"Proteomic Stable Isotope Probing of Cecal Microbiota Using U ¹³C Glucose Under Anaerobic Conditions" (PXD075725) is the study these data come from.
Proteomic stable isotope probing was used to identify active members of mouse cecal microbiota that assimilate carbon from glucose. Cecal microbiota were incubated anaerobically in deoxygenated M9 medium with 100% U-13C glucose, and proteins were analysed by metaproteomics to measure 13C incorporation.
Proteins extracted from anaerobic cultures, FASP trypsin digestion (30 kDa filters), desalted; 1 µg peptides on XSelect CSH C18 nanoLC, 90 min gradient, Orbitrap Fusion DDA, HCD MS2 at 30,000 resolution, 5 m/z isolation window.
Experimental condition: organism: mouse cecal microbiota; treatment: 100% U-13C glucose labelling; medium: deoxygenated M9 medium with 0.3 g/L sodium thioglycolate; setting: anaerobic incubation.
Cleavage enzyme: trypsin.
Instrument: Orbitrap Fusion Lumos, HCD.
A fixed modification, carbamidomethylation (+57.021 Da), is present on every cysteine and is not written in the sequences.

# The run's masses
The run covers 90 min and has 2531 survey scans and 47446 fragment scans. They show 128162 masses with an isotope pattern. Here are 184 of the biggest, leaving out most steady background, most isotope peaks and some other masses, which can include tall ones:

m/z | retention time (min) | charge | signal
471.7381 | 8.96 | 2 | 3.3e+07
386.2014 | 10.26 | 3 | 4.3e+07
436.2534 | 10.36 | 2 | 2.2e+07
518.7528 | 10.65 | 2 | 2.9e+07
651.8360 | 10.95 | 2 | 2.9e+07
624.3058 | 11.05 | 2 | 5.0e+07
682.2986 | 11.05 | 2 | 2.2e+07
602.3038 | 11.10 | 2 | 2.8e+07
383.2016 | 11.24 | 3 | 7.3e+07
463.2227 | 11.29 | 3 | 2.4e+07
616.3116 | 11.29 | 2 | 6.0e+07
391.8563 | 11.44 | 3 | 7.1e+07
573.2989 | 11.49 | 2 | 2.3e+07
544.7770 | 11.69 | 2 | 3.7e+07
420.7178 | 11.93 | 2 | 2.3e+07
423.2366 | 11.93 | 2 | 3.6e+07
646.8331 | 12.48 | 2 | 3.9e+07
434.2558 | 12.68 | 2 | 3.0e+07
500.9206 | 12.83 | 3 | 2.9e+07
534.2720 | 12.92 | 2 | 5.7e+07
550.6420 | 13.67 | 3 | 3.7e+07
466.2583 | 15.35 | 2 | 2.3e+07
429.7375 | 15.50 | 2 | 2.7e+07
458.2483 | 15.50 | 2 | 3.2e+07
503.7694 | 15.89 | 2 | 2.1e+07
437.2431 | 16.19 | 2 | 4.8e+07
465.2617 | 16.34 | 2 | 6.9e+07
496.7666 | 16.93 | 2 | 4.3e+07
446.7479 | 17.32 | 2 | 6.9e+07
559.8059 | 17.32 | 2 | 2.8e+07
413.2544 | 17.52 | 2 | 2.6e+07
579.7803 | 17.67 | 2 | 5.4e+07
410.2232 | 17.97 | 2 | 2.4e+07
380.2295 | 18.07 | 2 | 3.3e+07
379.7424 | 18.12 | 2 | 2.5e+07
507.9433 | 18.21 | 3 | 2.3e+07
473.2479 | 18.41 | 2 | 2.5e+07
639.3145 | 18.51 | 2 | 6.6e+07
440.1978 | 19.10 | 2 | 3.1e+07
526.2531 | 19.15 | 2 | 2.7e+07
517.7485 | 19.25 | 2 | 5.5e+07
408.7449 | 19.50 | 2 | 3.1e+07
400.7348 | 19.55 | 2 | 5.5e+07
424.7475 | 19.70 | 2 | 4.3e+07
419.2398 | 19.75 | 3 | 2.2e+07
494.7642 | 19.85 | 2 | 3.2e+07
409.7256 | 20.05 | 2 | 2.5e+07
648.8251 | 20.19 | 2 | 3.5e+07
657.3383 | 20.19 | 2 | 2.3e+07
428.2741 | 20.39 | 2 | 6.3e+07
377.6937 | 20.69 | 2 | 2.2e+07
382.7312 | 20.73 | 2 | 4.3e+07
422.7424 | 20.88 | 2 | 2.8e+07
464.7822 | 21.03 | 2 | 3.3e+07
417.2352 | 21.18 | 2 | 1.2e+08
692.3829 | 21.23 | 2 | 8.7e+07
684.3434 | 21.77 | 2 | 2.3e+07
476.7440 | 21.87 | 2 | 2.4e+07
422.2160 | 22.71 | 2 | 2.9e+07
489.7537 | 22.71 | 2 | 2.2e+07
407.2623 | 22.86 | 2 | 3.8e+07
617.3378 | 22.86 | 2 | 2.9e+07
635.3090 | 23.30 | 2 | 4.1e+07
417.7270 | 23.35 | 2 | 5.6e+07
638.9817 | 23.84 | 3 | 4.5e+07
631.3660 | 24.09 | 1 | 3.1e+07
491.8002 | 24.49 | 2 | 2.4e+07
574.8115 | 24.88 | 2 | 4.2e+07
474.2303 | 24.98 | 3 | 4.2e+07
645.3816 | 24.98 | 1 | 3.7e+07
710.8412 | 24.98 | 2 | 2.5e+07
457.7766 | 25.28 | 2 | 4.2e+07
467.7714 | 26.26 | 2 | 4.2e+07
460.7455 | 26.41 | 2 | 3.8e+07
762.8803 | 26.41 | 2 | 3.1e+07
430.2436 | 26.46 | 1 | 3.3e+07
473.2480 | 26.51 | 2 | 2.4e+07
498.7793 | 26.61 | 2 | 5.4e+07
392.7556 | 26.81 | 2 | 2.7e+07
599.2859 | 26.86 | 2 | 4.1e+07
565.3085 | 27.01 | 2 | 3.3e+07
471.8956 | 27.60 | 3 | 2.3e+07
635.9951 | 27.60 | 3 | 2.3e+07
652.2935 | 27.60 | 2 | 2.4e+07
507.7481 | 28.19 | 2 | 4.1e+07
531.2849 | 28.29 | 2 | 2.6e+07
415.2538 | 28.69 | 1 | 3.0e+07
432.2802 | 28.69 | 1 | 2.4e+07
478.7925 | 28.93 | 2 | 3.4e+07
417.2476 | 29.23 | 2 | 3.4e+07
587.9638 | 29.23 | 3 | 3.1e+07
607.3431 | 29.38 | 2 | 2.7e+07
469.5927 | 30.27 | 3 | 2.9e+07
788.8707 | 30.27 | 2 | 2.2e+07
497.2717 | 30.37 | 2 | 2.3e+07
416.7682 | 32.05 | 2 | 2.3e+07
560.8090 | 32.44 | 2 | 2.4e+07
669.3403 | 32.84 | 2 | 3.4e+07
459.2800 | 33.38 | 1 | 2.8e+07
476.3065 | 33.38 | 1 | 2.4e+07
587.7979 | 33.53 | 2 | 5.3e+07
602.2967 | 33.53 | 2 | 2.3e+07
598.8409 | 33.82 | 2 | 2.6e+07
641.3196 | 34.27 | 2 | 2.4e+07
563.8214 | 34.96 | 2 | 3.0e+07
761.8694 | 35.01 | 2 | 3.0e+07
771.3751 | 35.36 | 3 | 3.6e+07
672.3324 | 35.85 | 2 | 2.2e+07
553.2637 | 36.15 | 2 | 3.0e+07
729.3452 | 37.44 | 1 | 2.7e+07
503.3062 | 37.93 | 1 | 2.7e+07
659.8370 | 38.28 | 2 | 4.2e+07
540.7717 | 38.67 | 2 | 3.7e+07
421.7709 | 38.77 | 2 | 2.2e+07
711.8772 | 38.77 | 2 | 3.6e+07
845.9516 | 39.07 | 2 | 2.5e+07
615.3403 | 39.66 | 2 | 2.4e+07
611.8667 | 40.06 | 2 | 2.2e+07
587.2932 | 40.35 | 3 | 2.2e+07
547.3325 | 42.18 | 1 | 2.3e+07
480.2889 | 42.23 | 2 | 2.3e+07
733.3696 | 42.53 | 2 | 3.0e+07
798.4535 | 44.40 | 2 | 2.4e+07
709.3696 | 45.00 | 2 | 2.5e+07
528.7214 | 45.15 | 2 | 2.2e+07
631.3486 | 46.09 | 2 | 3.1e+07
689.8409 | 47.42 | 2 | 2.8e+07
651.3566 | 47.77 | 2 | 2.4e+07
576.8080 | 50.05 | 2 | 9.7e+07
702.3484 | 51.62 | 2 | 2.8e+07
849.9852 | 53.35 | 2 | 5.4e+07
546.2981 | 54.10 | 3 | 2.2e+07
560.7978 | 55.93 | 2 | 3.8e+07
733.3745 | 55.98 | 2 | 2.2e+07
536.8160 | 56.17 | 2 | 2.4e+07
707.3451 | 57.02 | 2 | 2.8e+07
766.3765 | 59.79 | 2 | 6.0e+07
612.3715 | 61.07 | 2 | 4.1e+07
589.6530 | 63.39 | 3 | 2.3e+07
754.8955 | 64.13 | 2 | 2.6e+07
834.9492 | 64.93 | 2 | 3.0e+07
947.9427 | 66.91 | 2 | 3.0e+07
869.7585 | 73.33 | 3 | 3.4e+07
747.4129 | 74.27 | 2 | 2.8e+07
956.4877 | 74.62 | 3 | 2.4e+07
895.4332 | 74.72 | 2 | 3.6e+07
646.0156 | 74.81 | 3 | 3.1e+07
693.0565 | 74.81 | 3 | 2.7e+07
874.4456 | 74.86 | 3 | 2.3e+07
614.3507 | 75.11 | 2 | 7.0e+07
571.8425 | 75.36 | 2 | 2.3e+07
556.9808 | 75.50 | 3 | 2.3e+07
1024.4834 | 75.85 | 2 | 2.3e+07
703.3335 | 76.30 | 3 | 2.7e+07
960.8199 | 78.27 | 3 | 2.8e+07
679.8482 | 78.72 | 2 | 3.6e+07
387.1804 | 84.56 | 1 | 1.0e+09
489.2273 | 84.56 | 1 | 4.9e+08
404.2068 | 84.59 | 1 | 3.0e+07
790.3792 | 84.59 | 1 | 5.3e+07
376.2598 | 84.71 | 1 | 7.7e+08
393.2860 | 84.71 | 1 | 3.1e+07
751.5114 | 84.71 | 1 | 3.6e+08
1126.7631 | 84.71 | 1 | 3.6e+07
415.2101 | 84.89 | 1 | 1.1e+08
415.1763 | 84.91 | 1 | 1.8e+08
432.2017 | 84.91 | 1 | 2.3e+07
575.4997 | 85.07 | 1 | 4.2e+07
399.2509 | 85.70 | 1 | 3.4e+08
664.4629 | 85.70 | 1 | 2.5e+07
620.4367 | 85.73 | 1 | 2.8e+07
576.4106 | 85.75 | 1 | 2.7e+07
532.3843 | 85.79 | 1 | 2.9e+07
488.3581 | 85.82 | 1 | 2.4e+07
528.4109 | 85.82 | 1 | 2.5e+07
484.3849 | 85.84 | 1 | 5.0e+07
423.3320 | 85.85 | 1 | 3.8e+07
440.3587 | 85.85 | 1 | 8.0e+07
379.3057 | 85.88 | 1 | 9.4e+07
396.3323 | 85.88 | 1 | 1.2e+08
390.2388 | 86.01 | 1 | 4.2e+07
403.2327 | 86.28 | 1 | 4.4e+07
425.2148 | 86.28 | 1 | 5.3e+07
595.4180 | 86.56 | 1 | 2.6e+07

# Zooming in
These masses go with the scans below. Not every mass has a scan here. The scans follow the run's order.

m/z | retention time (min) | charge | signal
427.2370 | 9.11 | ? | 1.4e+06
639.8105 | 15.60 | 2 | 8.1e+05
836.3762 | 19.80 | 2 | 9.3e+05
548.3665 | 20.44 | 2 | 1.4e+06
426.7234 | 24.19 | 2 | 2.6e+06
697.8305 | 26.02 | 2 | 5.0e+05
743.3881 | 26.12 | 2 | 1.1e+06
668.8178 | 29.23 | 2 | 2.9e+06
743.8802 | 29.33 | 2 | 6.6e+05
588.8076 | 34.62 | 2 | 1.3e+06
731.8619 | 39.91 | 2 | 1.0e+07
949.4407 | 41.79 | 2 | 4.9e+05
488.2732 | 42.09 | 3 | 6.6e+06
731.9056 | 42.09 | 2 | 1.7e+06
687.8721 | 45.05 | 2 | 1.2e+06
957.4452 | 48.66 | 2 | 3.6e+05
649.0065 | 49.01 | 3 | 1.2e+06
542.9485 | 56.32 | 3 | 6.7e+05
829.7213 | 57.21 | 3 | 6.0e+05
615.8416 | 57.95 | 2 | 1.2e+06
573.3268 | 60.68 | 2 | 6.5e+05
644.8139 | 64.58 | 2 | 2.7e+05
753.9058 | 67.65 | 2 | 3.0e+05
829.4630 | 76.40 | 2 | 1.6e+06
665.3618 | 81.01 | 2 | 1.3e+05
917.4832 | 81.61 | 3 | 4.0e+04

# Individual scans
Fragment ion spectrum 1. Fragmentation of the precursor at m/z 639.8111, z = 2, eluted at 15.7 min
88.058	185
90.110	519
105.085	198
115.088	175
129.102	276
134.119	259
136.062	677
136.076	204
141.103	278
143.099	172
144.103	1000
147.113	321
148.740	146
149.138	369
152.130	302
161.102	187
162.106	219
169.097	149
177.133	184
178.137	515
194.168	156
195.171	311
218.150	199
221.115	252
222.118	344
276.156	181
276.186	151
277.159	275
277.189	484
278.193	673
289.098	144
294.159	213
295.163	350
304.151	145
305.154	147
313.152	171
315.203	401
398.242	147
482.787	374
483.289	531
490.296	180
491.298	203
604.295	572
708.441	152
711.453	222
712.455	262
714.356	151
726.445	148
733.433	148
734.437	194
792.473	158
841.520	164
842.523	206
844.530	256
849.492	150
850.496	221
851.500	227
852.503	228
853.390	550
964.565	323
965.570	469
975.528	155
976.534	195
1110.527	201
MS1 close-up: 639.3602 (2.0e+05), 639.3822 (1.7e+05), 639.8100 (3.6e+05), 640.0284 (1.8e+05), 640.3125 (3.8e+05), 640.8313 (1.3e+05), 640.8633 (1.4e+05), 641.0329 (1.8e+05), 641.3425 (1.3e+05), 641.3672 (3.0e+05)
Peptide: APGSIGACSYPAK (almost certain)
Marked peaks:
m/z 147.11: y1
m/z 218.15: y2
m/z 315.20: y3
m/z 853.39: y8
m/z 1110.53: y11
m/z 604.30: y12++
m/z 169.10: b2
m/z 313.15: b4
m/z 129.10: y1-H2O
m/z 141.10: a2
m/z 136.08: immonium Y

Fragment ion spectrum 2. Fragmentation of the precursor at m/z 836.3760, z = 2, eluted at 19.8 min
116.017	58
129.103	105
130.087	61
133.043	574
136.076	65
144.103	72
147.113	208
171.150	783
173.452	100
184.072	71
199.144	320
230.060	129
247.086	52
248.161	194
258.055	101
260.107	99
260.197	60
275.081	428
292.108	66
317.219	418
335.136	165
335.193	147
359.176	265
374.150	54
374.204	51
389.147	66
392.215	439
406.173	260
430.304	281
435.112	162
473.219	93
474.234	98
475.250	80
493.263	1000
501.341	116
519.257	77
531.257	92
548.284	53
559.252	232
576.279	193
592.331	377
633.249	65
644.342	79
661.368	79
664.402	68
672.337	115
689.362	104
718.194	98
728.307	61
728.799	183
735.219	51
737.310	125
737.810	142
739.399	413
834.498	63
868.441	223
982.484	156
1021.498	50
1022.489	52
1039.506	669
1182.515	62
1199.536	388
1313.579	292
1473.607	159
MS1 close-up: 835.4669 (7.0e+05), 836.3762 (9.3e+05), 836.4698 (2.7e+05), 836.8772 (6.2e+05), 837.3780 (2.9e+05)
Peptide: VVCNCGNEFVTGSTK (almost certain)
Marked peaks:
m/z 147.11: y1
m/z 248.16: y2
m/z 335.19: y3
m/z 392.22: y4
m/z 493.26: y5
m/z 592.33: y6
m/z 739.40: y7
m/z 868.44: y8
m/z 982.48: y9
m/z 1039.51: y10
m/z 1199.54: y11
m/z 1313.58: y12
m/z 1473.61: y13
m/z 737.31: y13++
m/z 199.14: b2
m/z 359.18: b3
m/z 473.22: b4
m/z 633.25: b5
m/z 129.10: y1-H2O
m/z 130.09: y1-NH3
m/z 374.20: y4-H2O
m/z 475.25: y5-H2O
m/z 1021.50: y10-H2O
m/z 1022.49: y10-NH3
m/z 1182.52: y11-NH3
m/z 728.31: y13-H2O++
m/z 728.80: y13-NH3++
m/z 171.15: a2
m/z 247.09: int CN-CO
m/z 260.11: int VC
m/z 275.08: int CN
m/z 374.15: int VCN
m/z 435.11: int CNC
m/z 133.04: immonium C(cam)
m/z 737.81: y13++ isotope

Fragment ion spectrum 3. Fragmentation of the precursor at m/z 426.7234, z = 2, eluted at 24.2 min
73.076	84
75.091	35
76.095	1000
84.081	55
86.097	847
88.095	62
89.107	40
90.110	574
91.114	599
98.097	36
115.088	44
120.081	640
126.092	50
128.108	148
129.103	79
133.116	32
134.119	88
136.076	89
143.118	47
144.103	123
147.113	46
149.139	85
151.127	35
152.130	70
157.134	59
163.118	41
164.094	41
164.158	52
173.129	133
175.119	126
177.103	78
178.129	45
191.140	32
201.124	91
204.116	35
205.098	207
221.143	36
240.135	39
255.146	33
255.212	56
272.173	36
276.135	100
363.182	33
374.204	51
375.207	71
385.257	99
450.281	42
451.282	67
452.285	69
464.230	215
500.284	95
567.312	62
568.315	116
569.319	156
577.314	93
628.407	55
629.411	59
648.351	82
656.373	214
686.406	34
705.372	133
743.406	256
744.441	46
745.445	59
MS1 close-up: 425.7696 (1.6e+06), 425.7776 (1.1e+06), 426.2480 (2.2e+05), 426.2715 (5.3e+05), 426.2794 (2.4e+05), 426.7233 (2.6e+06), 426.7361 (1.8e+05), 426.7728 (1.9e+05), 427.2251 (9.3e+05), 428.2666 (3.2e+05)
Peptide: FGAITMGR (almost certain)
Marked peaks:
m/z 175.12: y1
m/z 363.18: y3
m/z 464.23: y4
m/z 577.31: y5
m/z 648.35: y6
m/z 705.37: y7
m/z 205.10: b2
m/z 276.14: b3
m/z 177.10: a2
m/z 86.10: immonium L/I
m/z 120.08: immonium F

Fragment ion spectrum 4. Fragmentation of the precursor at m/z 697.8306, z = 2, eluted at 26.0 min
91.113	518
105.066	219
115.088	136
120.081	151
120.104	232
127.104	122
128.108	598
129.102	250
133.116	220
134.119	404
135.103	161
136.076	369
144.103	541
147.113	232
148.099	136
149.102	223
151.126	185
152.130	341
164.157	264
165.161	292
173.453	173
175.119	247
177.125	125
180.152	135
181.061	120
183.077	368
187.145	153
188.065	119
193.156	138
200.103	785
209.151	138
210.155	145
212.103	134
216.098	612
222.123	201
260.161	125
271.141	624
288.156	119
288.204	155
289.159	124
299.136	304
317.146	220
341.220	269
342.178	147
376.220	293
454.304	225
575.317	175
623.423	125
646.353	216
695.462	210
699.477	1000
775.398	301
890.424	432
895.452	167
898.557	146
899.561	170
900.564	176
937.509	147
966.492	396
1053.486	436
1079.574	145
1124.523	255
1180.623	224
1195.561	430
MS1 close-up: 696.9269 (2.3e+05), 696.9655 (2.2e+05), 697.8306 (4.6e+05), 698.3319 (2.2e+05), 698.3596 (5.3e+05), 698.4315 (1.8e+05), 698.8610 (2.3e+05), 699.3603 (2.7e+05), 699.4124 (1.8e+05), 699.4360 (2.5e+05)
Peptide: AQAAYDEAASEIR (almost certain)
Marked peaks:
m/z 175.12: y1
m/z 288.20: y2
m/z 575.32: y5
m/z 646.35: y6
m/z 775.40: y7
m/z 890.42: y8
m/z 1053.49: y9
m/z 1124.52: y10
m/z 1195.56: y11
m/z 200.10: b2
m/z 271.14: b3
m/z 342.18: b4
m/z 183.08: b2-NH3
m/z 136.08: immonium Y

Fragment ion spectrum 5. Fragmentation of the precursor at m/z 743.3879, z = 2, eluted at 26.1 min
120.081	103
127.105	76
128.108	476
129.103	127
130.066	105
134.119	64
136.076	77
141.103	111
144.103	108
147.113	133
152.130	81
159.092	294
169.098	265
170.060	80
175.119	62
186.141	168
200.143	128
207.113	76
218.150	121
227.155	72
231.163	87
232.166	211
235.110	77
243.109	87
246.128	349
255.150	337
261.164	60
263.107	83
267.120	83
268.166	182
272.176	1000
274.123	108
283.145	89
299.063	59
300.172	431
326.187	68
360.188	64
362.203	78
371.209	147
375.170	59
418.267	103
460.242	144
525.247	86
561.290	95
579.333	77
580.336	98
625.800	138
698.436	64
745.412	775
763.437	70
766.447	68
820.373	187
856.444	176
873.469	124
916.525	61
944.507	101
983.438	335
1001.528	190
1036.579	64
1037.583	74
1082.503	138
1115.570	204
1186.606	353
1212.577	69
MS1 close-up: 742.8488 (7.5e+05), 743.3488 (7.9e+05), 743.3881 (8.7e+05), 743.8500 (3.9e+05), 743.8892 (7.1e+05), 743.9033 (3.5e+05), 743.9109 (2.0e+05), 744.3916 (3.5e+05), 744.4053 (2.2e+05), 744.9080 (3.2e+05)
Peptide: WLANGAQPTETVAK (almost certain)
Marked peaks:
m/z 147.11: y1
m/z 218.15: y2
m/z 418.27: y4
m/z 745.41: y7
m/z 873.47: y8
m/z 944.51: y9
m/z 1001.53: y10
m/z 1115.57: y11
m/z 1186.61: y12
m/z 300.17: b2
m/z 371.21: b3
m/z 129.10: y1-H2O
m/z 856.44: y8-NH3
m/z 525.25: b5-NH3
m/z 272.18: a2
m/z 243.11: int ANG
m/z 159.09: immonium W

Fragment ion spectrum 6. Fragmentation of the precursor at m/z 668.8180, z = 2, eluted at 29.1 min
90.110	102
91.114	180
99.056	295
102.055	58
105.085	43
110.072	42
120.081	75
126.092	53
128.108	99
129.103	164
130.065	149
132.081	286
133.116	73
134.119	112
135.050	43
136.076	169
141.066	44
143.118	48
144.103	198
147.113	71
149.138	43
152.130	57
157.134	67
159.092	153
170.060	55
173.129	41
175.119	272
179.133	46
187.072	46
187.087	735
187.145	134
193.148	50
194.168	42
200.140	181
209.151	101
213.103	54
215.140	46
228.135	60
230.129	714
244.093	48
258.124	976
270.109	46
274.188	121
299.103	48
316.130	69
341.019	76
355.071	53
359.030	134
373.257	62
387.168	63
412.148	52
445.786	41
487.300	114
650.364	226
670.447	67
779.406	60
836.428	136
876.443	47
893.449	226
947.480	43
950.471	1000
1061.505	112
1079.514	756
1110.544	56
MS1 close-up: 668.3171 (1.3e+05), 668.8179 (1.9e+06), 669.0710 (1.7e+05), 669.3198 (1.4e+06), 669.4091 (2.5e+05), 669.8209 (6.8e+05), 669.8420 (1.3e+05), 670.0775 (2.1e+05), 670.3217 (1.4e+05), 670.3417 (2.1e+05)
Peptide: AWEGGGEYNVVR (almost certain)
Marked peaks:
m/z 175.12: y1
m/z 274.19: y2
m/z 373.26: y3
m/z 487.30: y4
m/z 650.36: y5
m/z 779.41: y6
m/z 836.43: y7
m/z 893.45: y8
m/z 950.47: y9
m/z 1079.51: y10
m/z 258.12: b2
m/z 387.17: b3
m/z 1061.51: y10-H2O
m/z 230.13: a2
m/z 187.07: int EG
m/z 244.09: int EGG
m/z 316.13: int WE
m/z 102.06: immonium E
m/z 136.08: immonium Y
m/z 159.09: immonium W

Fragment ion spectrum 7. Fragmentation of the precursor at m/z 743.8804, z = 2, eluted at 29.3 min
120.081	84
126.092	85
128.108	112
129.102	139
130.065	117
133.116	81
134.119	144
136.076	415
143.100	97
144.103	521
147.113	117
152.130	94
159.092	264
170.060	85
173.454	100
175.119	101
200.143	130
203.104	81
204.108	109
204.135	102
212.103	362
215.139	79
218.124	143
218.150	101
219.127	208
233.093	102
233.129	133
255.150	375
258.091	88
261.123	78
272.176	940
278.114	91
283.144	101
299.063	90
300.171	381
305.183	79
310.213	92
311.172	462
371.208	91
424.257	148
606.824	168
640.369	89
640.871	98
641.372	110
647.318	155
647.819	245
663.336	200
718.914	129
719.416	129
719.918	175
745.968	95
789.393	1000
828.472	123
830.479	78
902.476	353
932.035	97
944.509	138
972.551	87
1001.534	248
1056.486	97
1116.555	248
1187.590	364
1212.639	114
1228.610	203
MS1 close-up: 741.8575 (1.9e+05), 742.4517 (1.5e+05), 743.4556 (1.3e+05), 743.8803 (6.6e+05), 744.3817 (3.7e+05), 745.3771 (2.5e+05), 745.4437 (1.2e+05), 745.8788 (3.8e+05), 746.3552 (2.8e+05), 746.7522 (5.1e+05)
Compared with scan 5, this peptide measures about 0.99 Da heavier. The peaks in common include scan 5's b2, b3, y1, y2, y9 and y10. Shifted by that mass: scan 5's y11 to 1116.56, y12 to 1187.59.
Peptide: WLAN(deam)GAQPTETVAK (highly likely)
Marked peaks:
m/z 147.11: y1
m/z 218.15: y2
m/z 944.51: y9
m/z 1001.53: y10
m/z 1116.56: y11
m/z 1187.59: y12
m/z 300.17: b2
m/z 371.21: b3
m/z 129.10: y1-H2O
m/z 272.18: a2
m/z 159.09: immonium W

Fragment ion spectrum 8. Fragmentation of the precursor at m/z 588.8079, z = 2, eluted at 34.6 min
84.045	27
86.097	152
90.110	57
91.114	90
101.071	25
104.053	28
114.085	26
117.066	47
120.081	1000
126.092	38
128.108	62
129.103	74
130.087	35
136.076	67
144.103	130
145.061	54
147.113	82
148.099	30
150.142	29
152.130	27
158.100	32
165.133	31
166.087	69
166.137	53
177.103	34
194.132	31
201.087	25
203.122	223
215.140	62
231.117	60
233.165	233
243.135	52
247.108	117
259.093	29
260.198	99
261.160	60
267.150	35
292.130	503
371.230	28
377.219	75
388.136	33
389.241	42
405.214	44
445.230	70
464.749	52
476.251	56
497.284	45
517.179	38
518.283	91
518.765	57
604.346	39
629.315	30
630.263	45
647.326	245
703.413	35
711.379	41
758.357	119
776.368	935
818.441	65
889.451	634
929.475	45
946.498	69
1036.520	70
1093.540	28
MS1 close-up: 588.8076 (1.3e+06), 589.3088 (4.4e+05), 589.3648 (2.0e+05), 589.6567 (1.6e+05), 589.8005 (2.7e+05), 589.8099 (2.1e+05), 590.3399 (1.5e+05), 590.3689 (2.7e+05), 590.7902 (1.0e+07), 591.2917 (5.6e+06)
Peptide: MVQDVKPGGVF (highly likely)
Marked peaks:
m/z 166.09: y1
m/z 476.25: y5
m/z 604.35: y6
m/z 703.41: y7
m/z 818.44: y8
m/z 946.50: y9
m/z 231.12: b2
m/z 929.48: y9-NH3
m/z 464.75: y9-H2O++
m/z 203.12: a2
m/z 84.05: immonium Q-NH3
m/z 101.07: immonium Q
m/z 104.05: immonium M
m/z 120.08: immonium F

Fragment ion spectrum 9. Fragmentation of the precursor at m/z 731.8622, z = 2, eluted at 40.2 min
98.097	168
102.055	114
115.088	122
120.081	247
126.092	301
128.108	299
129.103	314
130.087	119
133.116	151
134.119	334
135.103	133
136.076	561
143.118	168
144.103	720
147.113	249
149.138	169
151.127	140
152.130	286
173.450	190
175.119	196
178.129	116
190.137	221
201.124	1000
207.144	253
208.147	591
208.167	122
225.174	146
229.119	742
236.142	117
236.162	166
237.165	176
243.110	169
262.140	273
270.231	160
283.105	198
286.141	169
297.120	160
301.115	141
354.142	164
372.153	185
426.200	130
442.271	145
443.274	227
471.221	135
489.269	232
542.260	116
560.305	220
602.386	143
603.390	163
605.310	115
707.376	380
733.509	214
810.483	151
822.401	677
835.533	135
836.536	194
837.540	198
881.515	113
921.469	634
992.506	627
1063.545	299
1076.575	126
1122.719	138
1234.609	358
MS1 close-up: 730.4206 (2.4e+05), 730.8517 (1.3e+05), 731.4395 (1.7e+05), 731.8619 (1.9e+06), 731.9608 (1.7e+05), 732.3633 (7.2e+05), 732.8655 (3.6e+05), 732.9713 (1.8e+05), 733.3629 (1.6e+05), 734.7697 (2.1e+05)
Peptide: no confident match

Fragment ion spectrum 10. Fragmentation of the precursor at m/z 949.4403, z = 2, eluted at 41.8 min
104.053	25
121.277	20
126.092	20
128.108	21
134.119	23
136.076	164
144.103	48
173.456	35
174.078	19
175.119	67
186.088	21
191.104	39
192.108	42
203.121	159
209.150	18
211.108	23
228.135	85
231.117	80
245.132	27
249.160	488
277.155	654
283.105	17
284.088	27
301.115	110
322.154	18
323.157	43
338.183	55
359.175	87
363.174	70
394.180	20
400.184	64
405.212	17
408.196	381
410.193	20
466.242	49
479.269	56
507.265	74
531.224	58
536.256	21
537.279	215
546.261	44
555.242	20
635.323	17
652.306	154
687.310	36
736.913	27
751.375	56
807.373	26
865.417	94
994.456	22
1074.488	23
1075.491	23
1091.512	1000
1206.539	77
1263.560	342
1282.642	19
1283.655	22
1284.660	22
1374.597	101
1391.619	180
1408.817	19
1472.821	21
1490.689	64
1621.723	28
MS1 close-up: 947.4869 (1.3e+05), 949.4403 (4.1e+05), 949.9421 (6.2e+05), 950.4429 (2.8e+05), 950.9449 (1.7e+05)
Peptide: YIMVQGDPENVDAQYR (almost certain)
Marked peaks:
m/z 175.12: y1
m/z 338.18: y2
m/z 466.24: y3
m/z 537.28: y4
m/z 652.31: y5
m/z 751.38: y6
m/z 865.42: y7
m/z 994.46: y8
m/z 1091.51: y9
m/z 546.26: y9++
m/z 1206.54: y10
m/z 1263.56: y11
m/z 1391.62: y12
m/z 1490.69: y13
m/z 1621.72: y14
m/z 277.16: b2
m/z 408.20: b3
m/z 507.27: b4
m/z 635.32: b5
m/z 807.37: b7
m/z 1074.49: y9-NH3
m/z 1374.60: y12-NH3
m/z 687.31: y12-H2O++
m/z 249.16: a2
m/z 479.27: a4
m/z 186.09: int QG
m/z 203.12: int MV-CO
m/z 228.14: int VQ
m/z 231.12: int MV
m/z 245.13: int IM
m/z 301.12: int QGD
m/z 359.18: int MVQ
m/z 400.18: int VQGD
m/z 555.24: int PENVD
m/z 104.05: immonium M
m/z 136.08: immonium Y
m/z 1075.49: y9-NH3 isotope

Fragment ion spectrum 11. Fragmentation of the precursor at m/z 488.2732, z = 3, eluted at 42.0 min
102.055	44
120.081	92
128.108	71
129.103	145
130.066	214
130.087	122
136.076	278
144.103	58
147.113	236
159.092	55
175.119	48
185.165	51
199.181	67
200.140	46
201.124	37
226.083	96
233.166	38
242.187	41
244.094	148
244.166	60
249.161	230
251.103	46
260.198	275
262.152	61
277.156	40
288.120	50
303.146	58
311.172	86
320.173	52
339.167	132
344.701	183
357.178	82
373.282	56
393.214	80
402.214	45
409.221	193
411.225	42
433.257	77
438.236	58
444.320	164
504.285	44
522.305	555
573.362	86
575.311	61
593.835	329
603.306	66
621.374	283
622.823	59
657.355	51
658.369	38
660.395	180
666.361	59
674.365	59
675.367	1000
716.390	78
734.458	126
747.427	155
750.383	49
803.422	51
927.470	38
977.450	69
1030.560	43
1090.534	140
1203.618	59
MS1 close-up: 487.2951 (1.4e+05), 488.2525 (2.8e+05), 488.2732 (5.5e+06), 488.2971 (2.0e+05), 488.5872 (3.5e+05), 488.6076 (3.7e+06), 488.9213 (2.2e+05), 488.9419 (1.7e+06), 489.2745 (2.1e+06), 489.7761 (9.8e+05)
Peptide: LYRPWSSEAILK (almost certain)
Marked peaks:
m/z 147.11: y1
m/z 260.20: y2
m/z 373.28: y3
m/z 444.32: y4
m/z 573.36: y5
m/z 660.40: y6
m/z 747.43: y7
m/z 1030.56: y9
m/z 593.84: y10++
m/z 675.37: y11++
m/z 277.16: b2
m/z 433.26: b3
m/z 716.39: b5
m/z 803.42: b6
m/z 402.21: b6++
m/z 1090.53: b9
m/z 1203.62: b10
m/z 129.10: y1-H2O
m/z 130.09: y1-NH3
m/z 242.19: y2-H2O
m/z 666.36: y11-H2O++
m/z 249.16: a2
m/z 288.12: int SEA
m/z 320.17: int YR
m/z 603.31: int YRPW
m/z 102.06: immonium E
m/z 136.08: immonium Y
m/z 159.09: immonium W

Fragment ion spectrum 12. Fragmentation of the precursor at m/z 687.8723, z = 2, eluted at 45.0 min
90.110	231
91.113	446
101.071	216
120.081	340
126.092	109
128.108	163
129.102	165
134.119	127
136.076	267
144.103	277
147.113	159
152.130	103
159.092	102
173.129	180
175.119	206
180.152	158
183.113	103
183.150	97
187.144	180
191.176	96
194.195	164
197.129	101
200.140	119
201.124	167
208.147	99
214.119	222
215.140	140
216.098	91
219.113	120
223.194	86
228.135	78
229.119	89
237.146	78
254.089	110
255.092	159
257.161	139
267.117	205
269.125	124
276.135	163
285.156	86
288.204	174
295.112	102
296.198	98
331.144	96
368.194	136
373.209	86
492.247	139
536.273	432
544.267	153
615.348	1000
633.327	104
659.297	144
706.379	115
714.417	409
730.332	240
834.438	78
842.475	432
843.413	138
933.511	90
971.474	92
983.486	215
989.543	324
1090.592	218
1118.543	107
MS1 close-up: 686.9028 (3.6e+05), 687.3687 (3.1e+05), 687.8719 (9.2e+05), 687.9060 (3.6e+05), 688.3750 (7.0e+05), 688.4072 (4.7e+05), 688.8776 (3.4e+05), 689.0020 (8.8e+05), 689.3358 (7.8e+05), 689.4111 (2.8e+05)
Peptide: VGGATFQVPTEIR (almost certain)
Marked peaks:
m/z 175.12: y1
m/z 288.20: y2
m/z 615.35: y5
m/z 714.42: y6
m/z 842.48: y7
m/z 989.54: y8
m/z 1090.59: y9
m/z 214.12: b3
m/z 285.16: b4
m/z 368.19: b5-H2O
m/z 129.10: a2
m/z 257.16: a4
m/z 101.07: immonium Q
m/z 120.08: immonium F

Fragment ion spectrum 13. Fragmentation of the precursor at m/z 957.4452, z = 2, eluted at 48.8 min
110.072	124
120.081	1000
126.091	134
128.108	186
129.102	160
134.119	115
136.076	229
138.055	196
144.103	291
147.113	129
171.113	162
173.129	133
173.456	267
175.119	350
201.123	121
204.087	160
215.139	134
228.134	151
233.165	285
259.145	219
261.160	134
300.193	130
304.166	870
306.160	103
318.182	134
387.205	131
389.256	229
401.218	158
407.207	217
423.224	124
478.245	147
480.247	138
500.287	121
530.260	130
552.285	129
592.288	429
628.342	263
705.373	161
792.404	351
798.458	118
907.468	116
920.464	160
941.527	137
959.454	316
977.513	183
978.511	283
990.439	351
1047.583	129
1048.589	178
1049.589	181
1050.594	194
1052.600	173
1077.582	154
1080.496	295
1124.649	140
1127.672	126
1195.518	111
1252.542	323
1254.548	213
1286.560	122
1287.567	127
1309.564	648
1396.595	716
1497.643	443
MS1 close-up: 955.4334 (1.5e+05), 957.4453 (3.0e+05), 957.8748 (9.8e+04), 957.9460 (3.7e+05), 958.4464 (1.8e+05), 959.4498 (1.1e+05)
Peptide: IGMLTSGGDCQSLNATMR via the M+2 peak (almost certain)
Marked peaks:
m/z 175.12: y1
m/z 306.16: y2
m/z 407.21: y3
m/z 478.25: y4
m/z 592.29: y5
m/z 705.37: y6
m/z 792.40: y7
m/z 920.46: y8
m/z 1080.50: y9
m/z 1195.52: y10
m/z 1252.54: y11
m/z 1309.56: y12
m/z 1396.60: y13
m/z 1497.64: y14
m/z 171.11: b2

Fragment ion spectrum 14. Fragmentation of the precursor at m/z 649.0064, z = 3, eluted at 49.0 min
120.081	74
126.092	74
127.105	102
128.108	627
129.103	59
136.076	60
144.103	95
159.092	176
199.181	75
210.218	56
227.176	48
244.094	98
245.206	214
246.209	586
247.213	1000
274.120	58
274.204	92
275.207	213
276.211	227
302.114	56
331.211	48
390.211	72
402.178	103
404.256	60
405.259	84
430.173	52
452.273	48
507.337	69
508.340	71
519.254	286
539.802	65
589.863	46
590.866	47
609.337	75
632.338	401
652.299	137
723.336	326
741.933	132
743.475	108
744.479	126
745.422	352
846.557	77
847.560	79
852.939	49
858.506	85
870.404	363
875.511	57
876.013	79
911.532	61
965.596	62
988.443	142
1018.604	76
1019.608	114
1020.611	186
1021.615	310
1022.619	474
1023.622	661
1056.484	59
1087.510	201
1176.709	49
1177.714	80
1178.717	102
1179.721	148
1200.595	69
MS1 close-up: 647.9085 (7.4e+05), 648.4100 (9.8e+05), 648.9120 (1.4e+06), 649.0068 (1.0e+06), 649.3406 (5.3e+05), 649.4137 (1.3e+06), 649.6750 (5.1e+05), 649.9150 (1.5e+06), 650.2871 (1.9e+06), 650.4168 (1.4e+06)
Peptide: AAVEAMKDGDVILLENTR (highly likely)
Marked peaks:
m/z 390.21: y3
m/z 519.25: y4
m/z 632.34: y5
m/z 745.42: y6
m/z 858.51: y7
m/z 988.44: b10
m/z 1087.51: b11
m/z 1200.60: b12

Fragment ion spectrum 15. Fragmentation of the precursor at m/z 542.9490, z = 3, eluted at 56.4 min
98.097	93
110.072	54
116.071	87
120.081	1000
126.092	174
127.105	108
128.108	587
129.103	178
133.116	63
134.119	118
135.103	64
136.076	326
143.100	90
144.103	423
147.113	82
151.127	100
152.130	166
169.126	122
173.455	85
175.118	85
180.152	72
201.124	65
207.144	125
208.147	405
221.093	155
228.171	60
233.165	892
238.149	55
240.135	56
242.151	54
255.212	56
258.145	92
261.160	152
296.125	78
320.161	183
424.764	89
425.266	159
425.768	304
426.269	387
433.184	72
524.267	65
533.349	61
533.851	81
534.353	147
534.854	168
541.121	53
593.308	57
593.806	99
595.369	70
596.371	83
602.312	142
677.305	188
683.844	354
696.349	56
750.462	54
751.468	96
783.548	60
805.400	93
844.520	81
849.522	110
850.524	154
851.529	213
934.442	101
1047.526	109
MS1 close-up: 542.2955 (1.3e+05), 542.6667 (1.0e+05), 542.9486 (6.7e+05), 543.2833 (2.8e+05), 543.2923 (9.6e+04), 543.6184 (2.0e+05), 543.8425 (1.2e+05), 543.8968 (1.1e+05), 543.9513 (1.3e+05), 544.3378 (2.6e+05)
Peptide: FIYGVLEKPFHNY (almost certain)
Marked peaks:
m/z 296.13: y2
m/z 433.18: y3
m/z 677.31: y5
m/z 805.40: y6
m/z 934.44: y7
m/z 1047.53: y8
m/z 524.27: y8++
m/z 602.31: y10++
m/z 683.84: y11++
m/z 261.16: b2
m/z 593.31: y10-H2O++
m/z 233.17: a2
m/z 320.16: int YGV
m/z 110.07: immonium H
m/z 120.08: immonium F
m/z 136.08: immonium Y

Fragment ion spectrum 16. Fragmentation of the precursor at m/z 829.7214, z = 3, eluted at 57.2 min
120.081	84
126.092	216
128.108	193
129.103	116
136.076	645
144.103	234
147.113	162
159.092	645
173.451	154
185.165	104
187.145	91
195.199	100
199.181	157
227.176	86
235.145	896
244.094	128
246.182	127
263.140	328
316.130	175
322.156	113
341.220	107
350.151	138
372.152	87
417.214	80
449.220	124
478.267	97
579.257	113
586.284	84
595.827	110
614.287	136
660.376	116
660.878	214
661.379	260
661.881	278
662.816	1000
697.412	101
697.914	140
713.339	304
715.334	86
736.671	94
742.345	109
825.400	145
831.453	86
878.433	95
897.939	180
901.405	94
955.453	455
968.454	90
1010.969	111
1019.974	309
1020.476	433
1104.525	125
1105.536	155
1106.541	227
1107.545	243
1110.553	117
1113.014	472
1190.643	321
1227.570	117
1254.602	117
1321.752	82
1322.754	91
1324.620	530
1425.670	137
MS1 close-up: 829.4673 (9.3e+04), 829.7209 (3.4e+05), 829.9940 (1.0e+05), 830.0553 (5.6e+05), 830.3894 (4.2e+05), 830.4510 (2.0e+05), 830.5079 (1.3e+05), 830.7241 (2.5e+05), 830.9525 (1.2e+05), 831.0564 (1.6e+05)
Peptide: VYWEDGAQITPPHDSGIMDEVK (highly likely)
Marked peaks:
m/z 147.11: y1
m/z 246.18: y2
m/z 878.43: y8
m/z 1227.57: y11
m/z 614.29: y11++
m/z 1324.62: y12
m/z 662.82: y12++
m/z 1425.67: y13
m/z 713.34: y13++
m/z 897.94: y17++
m/z 955.45: y18++
m/z 1019.97: y19++
m/z 1113.01: y20++
m/z 742.35: y20+++
m/z 263.14: b2
m/z 449.22: b3
m/z 129.10: y1-H2O
m/z 825.40: y15-NH3++
m/z 1010.97: y19-H2O++
m/z 235.15: a2
m/z 244.09: int DGA
m/z 316.13: int WE
m/z 322.16: int YW-CO
m/z 350.15: int YW
m/z 372.15: int DGAQ
m/z 136.08: immonium Y
m/z 159.09: immonium W
m/z 1020.48: y19++ isotope

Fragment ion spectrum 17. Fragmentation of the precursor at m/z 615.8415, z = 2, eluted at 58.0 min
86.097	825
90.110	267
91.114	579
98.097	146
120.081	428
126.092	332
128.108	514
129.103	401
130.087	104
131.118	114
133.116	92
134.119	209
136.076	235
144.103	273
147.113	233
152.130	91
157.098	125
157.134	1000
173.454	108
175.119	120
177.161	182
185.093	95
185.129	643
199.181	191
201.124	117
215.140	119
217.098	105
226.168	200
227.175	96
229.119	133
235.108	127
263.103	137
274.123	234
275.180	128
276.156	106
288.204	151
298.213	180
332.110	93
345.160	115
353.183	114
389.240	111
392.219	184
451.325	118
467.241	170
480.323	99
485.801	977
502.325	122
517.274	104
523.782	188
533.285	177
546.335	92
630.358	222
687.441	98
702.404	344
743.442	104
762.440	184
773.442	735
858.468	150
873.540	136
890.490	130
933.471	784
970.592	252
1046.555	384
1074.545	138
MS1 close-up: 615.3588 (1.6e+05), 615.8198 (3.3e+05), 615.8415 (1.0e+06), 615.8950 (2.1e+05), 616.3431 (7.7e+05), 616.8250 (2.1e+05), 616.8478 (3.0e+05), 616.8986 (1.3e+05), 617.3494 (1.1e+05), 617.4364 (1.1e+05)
Peptide: ALLCAAELLEK (almost certain)
Marked peaks:
m/z 147.11: y1
m/z 276.16: y2
m/z 389.24: y3
m/z 502.33: y4
m/z 702.40: y6
m/z 773.44: y7
m/z 933.47: y8
m/z 467.24: y8++
m/z 1046.56: y9
m/z 523.78: y9++
m/z 185.13: b2
m/z 298.21: b3
m/z 129.10: y1-H2O
m/z 130.09: y1-NH3
m/z 157.13: a2
m/z 345.16: int LCA
m/z 86.10: immonium L/I
Apparently also in the isolation window: GVSEDILNDLR, 2+, precursor 615.82. Ions: b2 157.10, y1 175.12, y2 288.20, y4 517.27, y5 630.36, y6 743.44, y7 858.47, y9 1074.55

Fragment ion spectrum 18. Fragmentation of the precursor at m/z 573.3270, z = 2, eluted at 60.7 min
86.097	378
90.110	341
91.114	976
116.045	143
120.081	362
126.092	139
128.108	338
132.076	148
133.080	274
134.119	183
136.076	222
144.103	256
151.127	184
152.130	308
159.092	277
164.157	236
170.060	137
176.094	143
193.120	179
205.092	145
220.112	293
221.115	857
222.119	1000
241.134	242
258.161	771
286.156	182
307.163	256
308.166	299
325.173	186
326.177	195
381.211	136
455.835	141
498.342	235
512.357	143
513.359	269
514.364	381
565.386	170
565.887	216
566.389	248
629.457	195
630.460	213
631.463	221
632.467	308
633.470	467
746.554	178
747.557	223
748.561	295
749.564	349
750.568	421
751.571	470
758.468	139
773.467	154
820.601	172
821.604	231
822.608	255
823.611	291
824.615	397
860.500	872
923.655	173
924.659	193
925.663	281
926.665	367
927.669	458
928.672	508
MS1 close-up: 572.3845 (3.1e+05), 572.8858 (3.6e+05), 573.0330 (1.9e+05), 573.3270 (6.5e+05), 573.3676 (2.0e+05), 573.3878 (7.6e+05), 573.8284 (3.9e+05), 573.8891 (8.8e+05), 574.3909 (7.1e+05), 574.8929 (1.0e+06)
Peptide: WVSFQPLLR (highly likely)
Marked peaks:
m/z 498.34: y4
m/z 773.47: y6
m/z 860.50: y7
m/z 286.16: b2
m/z 258.16: a2
m/z 86.10: immonium L/I
m/z 120.08: immonium F
m/z 159.09: immonium W

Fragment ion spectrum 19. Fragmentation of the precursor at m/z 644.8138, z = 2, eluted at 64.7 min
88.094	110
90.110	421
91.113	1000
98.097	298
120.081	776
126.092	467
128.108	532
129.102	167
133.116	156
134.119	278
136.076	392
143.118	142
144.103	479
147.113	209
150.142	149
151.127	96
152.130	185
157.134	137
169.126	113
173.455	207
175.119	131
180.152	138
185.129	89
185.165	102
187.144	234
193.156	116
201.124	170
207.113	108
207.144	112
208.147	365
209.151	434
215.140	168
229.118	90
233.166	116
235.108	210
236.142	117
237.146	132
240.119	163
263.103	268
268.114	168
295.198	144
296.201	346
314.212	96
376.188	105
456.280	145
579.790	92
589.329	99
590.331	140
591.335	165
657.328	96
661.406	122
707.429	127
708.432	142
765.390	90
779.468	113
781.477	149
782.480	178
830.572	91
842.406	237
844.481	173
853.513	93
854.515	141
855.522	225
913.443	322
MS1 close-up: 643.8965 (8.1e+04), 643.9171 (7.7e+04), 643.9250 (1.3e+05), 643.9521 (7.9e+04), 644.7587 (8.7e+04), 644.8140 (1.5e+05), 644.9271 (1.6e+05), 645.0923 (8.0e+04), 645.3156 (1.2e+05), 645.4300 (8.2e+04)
Peptide: FDIANADFTFK (almost certain)
Marked peaks:
m/z 147.11: y1
m/z 657.33: y5
m/z 842.41: y7
m/z 913.44: y8
m/z 263.10: b2
m/z 376.19: b3
m/z 129.10: y1-H2O
m/z 235.11: a2
m/z 120.08: immonium F

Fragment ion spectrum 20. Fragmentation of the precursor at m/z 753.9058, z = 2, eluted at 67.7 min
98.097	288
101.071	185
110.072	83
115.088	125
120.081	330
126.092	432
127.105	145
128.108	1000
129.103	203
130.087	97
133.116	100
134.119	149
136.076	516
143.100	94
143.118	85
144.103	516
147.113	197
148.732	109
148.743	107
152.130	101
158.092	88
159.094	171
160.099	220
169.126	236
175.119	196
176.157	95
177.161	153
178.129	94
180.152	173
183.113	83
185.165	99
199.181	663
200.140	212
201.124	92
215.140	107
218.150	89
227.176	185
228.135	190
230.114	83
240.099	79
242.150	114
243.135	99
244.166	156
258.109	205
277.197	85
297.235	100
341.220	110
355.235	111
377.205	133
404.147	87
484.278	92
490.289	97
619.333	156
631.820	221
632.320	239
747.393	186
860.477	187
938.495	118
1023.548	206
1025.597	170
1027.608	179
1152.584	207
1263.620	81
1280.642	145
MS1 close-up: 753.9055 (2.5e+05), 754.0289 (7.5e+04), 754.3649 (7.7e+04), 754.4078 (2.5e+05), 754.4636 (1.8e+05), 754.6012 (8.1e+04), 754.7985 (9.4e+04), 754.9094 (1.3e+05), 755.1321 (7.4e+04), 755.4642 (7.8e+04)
Peptide: LIQEYLQELTEK (almost certain)
Marked peaks:
m/z 147.11: y1
m/z 377.21: y3
m/z 490.29: y4
m/z 619.33: y5
m/z 747.39: y6
m/z 860.48: y7
m/z 1023.55: y8
m/z 1152.58: y9
m/z 1280.64: y10
m/z 227.18: b2
m/z 355.24: b3
m/z 484.28: b4
m/z 129.10: y1-H2O
m/z 130.09: y1-NH3
m/z 1263.62: y10-NH3
m/z 631.82: y10-H2O++
m/z 199.18: a2
m/z 101.07: immonium Q
m/z 136.08: immonium Y
m/z 632.32: y10-H2O++ isotope

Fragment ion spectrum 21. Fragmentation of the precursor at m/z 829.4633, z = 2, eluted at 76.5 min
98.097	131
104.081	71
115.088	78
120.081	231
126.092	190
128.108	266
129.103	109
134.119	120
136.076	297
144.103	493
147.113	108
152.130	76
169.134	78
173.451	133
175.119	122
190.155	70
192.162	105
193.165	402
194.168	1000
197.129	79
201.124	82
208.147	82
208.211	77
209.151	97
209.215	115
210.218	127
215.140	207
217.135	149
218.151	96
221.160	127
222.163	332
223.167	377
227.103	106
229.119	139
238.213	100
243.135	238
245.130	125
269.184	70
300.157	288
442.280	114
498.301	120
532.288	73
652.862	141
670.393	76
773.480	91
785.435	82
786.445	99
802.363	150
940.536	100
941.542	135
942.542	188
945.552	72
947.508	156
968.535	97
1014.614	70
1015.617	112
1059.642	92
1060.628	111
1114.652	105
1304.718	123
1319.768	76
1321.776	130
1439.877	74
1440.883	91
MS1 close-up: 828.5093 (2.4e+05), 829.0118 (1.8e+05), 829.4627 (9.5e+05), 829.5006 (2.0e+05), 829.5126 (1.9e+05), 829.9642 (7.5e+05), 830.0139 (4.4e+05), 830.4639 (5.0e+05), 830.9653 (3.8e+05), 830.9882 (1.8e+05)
Peptide: LDALMNQVSELIIAK (highly likely)
Marked peaks:
m/z 147.11: y1
m/z 218.15: y2
m/z 773.48: y7
m/z 1114.65: y10
m/z 229.12: b2
m/z 300.16: b3
m/z 129.10: y1-H2O
m/z 201.12: a2

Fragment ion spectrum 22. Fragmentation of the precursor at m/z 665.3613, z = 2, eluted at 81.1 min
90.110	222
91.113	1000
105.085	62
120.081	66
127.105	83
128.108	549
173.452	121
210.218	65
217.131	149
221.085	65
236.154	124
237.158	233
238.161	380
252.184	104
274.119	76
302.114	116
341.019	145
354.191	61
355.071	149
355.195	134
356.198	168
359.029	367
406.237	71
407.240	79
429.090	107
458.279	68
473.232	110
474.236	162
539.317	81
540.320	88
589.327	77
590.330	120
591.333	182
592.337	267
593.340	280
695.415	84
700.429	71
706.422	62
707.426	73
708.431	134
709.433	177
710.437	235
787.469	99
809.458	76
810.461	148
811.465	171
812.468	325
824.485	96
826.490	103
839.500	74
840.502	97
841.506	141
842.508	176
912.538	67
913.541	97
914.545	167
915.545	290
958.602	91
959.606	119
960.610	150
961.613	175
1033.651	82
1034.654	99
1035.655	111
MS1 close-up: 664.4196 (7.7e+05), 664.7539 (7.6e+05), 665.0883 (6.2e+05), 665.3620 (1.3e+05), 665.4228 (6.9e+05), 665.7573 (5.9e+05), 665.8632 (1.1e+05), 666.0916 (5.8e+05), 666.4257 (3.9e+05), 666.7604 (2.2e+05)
Peptide: DWLQAIESVIR (less likely)
Marked peaks:
m/z 787.47: y7
m/z 302.11: b2
m/z 274.12: a2

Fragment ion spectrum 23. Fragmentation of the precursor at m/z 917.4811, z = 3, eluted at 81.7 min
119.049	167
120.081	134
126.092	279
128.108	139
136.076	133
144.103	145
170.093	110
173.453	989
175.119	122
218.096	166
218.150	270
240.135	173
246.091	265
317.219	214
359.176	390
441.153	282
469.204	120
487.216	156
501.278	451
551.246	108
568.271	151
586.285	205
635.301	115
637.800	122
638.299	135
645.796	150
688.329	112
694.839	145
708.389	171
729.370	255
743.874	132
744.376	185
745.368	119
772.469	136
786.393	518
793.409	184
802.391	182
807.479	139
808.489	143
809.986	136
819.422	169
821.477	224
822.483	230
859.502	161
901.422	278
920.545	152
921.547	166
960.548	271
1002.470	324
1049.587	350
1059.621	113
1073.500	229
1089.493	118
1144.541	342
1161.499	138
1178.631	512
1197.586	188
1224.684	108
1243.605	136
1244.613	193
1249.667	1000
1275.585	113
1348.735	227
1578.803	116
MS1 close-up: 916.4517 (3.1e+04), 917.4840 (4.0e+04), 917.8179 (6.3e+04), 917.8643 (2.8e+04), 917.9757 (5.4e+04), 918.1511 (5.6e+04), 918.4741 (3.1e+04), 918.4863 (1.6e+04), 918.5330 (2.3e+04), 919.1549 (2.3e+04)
Peptide: none found

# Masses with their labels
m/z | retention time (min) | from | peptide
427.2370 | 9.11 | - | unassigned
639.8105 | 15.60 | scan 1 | APGSIGACSYPAK
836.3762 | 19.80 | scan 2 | VVCNCGNEFVTGSTK
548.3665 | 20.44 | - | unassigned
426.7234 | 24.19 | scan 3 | FGAITMGR
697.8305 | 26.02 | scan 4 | AQAAYDEAASEIR
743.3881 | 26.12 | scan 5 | WLANGAQPTETVAK
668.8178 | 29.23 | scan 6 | AWEGGGEYNVVR
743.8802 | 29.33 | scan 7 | WLAN(deam)GAQPTETVAK
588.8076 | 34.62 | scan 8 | MVQDVKPGGVF
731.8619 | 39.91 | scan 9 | unassigned
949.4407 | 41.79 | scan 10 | YIMVQGDPENVDAQYR
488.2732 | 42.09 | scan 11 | LYRPWSSEAILK
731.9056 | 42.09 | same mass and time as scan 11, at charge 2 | LYRPWSSEAILK
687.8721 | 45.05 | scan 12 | VGGATFQVPTEIR
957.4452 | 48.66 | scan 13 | IGMLTSGGDCQSLNATMR via the M+2 peak
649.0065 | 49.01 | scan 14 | AAVEAMKDGDVILLENTR
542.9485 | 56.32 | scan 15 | FIYGVLEKPFHNY
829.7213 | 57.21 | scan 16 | VYWEDGAQITPPHDSGIMDEVK
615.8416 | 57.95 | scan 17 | ALLCAAELLEK
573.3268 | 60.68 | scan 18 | WVSFQPLLR
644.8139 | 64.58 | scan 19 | FDIANADFTFK
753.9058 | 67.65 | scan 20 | LIQEYLQELTEK
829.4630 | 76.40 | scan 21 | LDALMNQVSELIIAK
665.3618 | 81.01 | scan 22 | DWLQAIESVIR (only a guess)
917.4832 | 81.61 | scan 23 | unassigned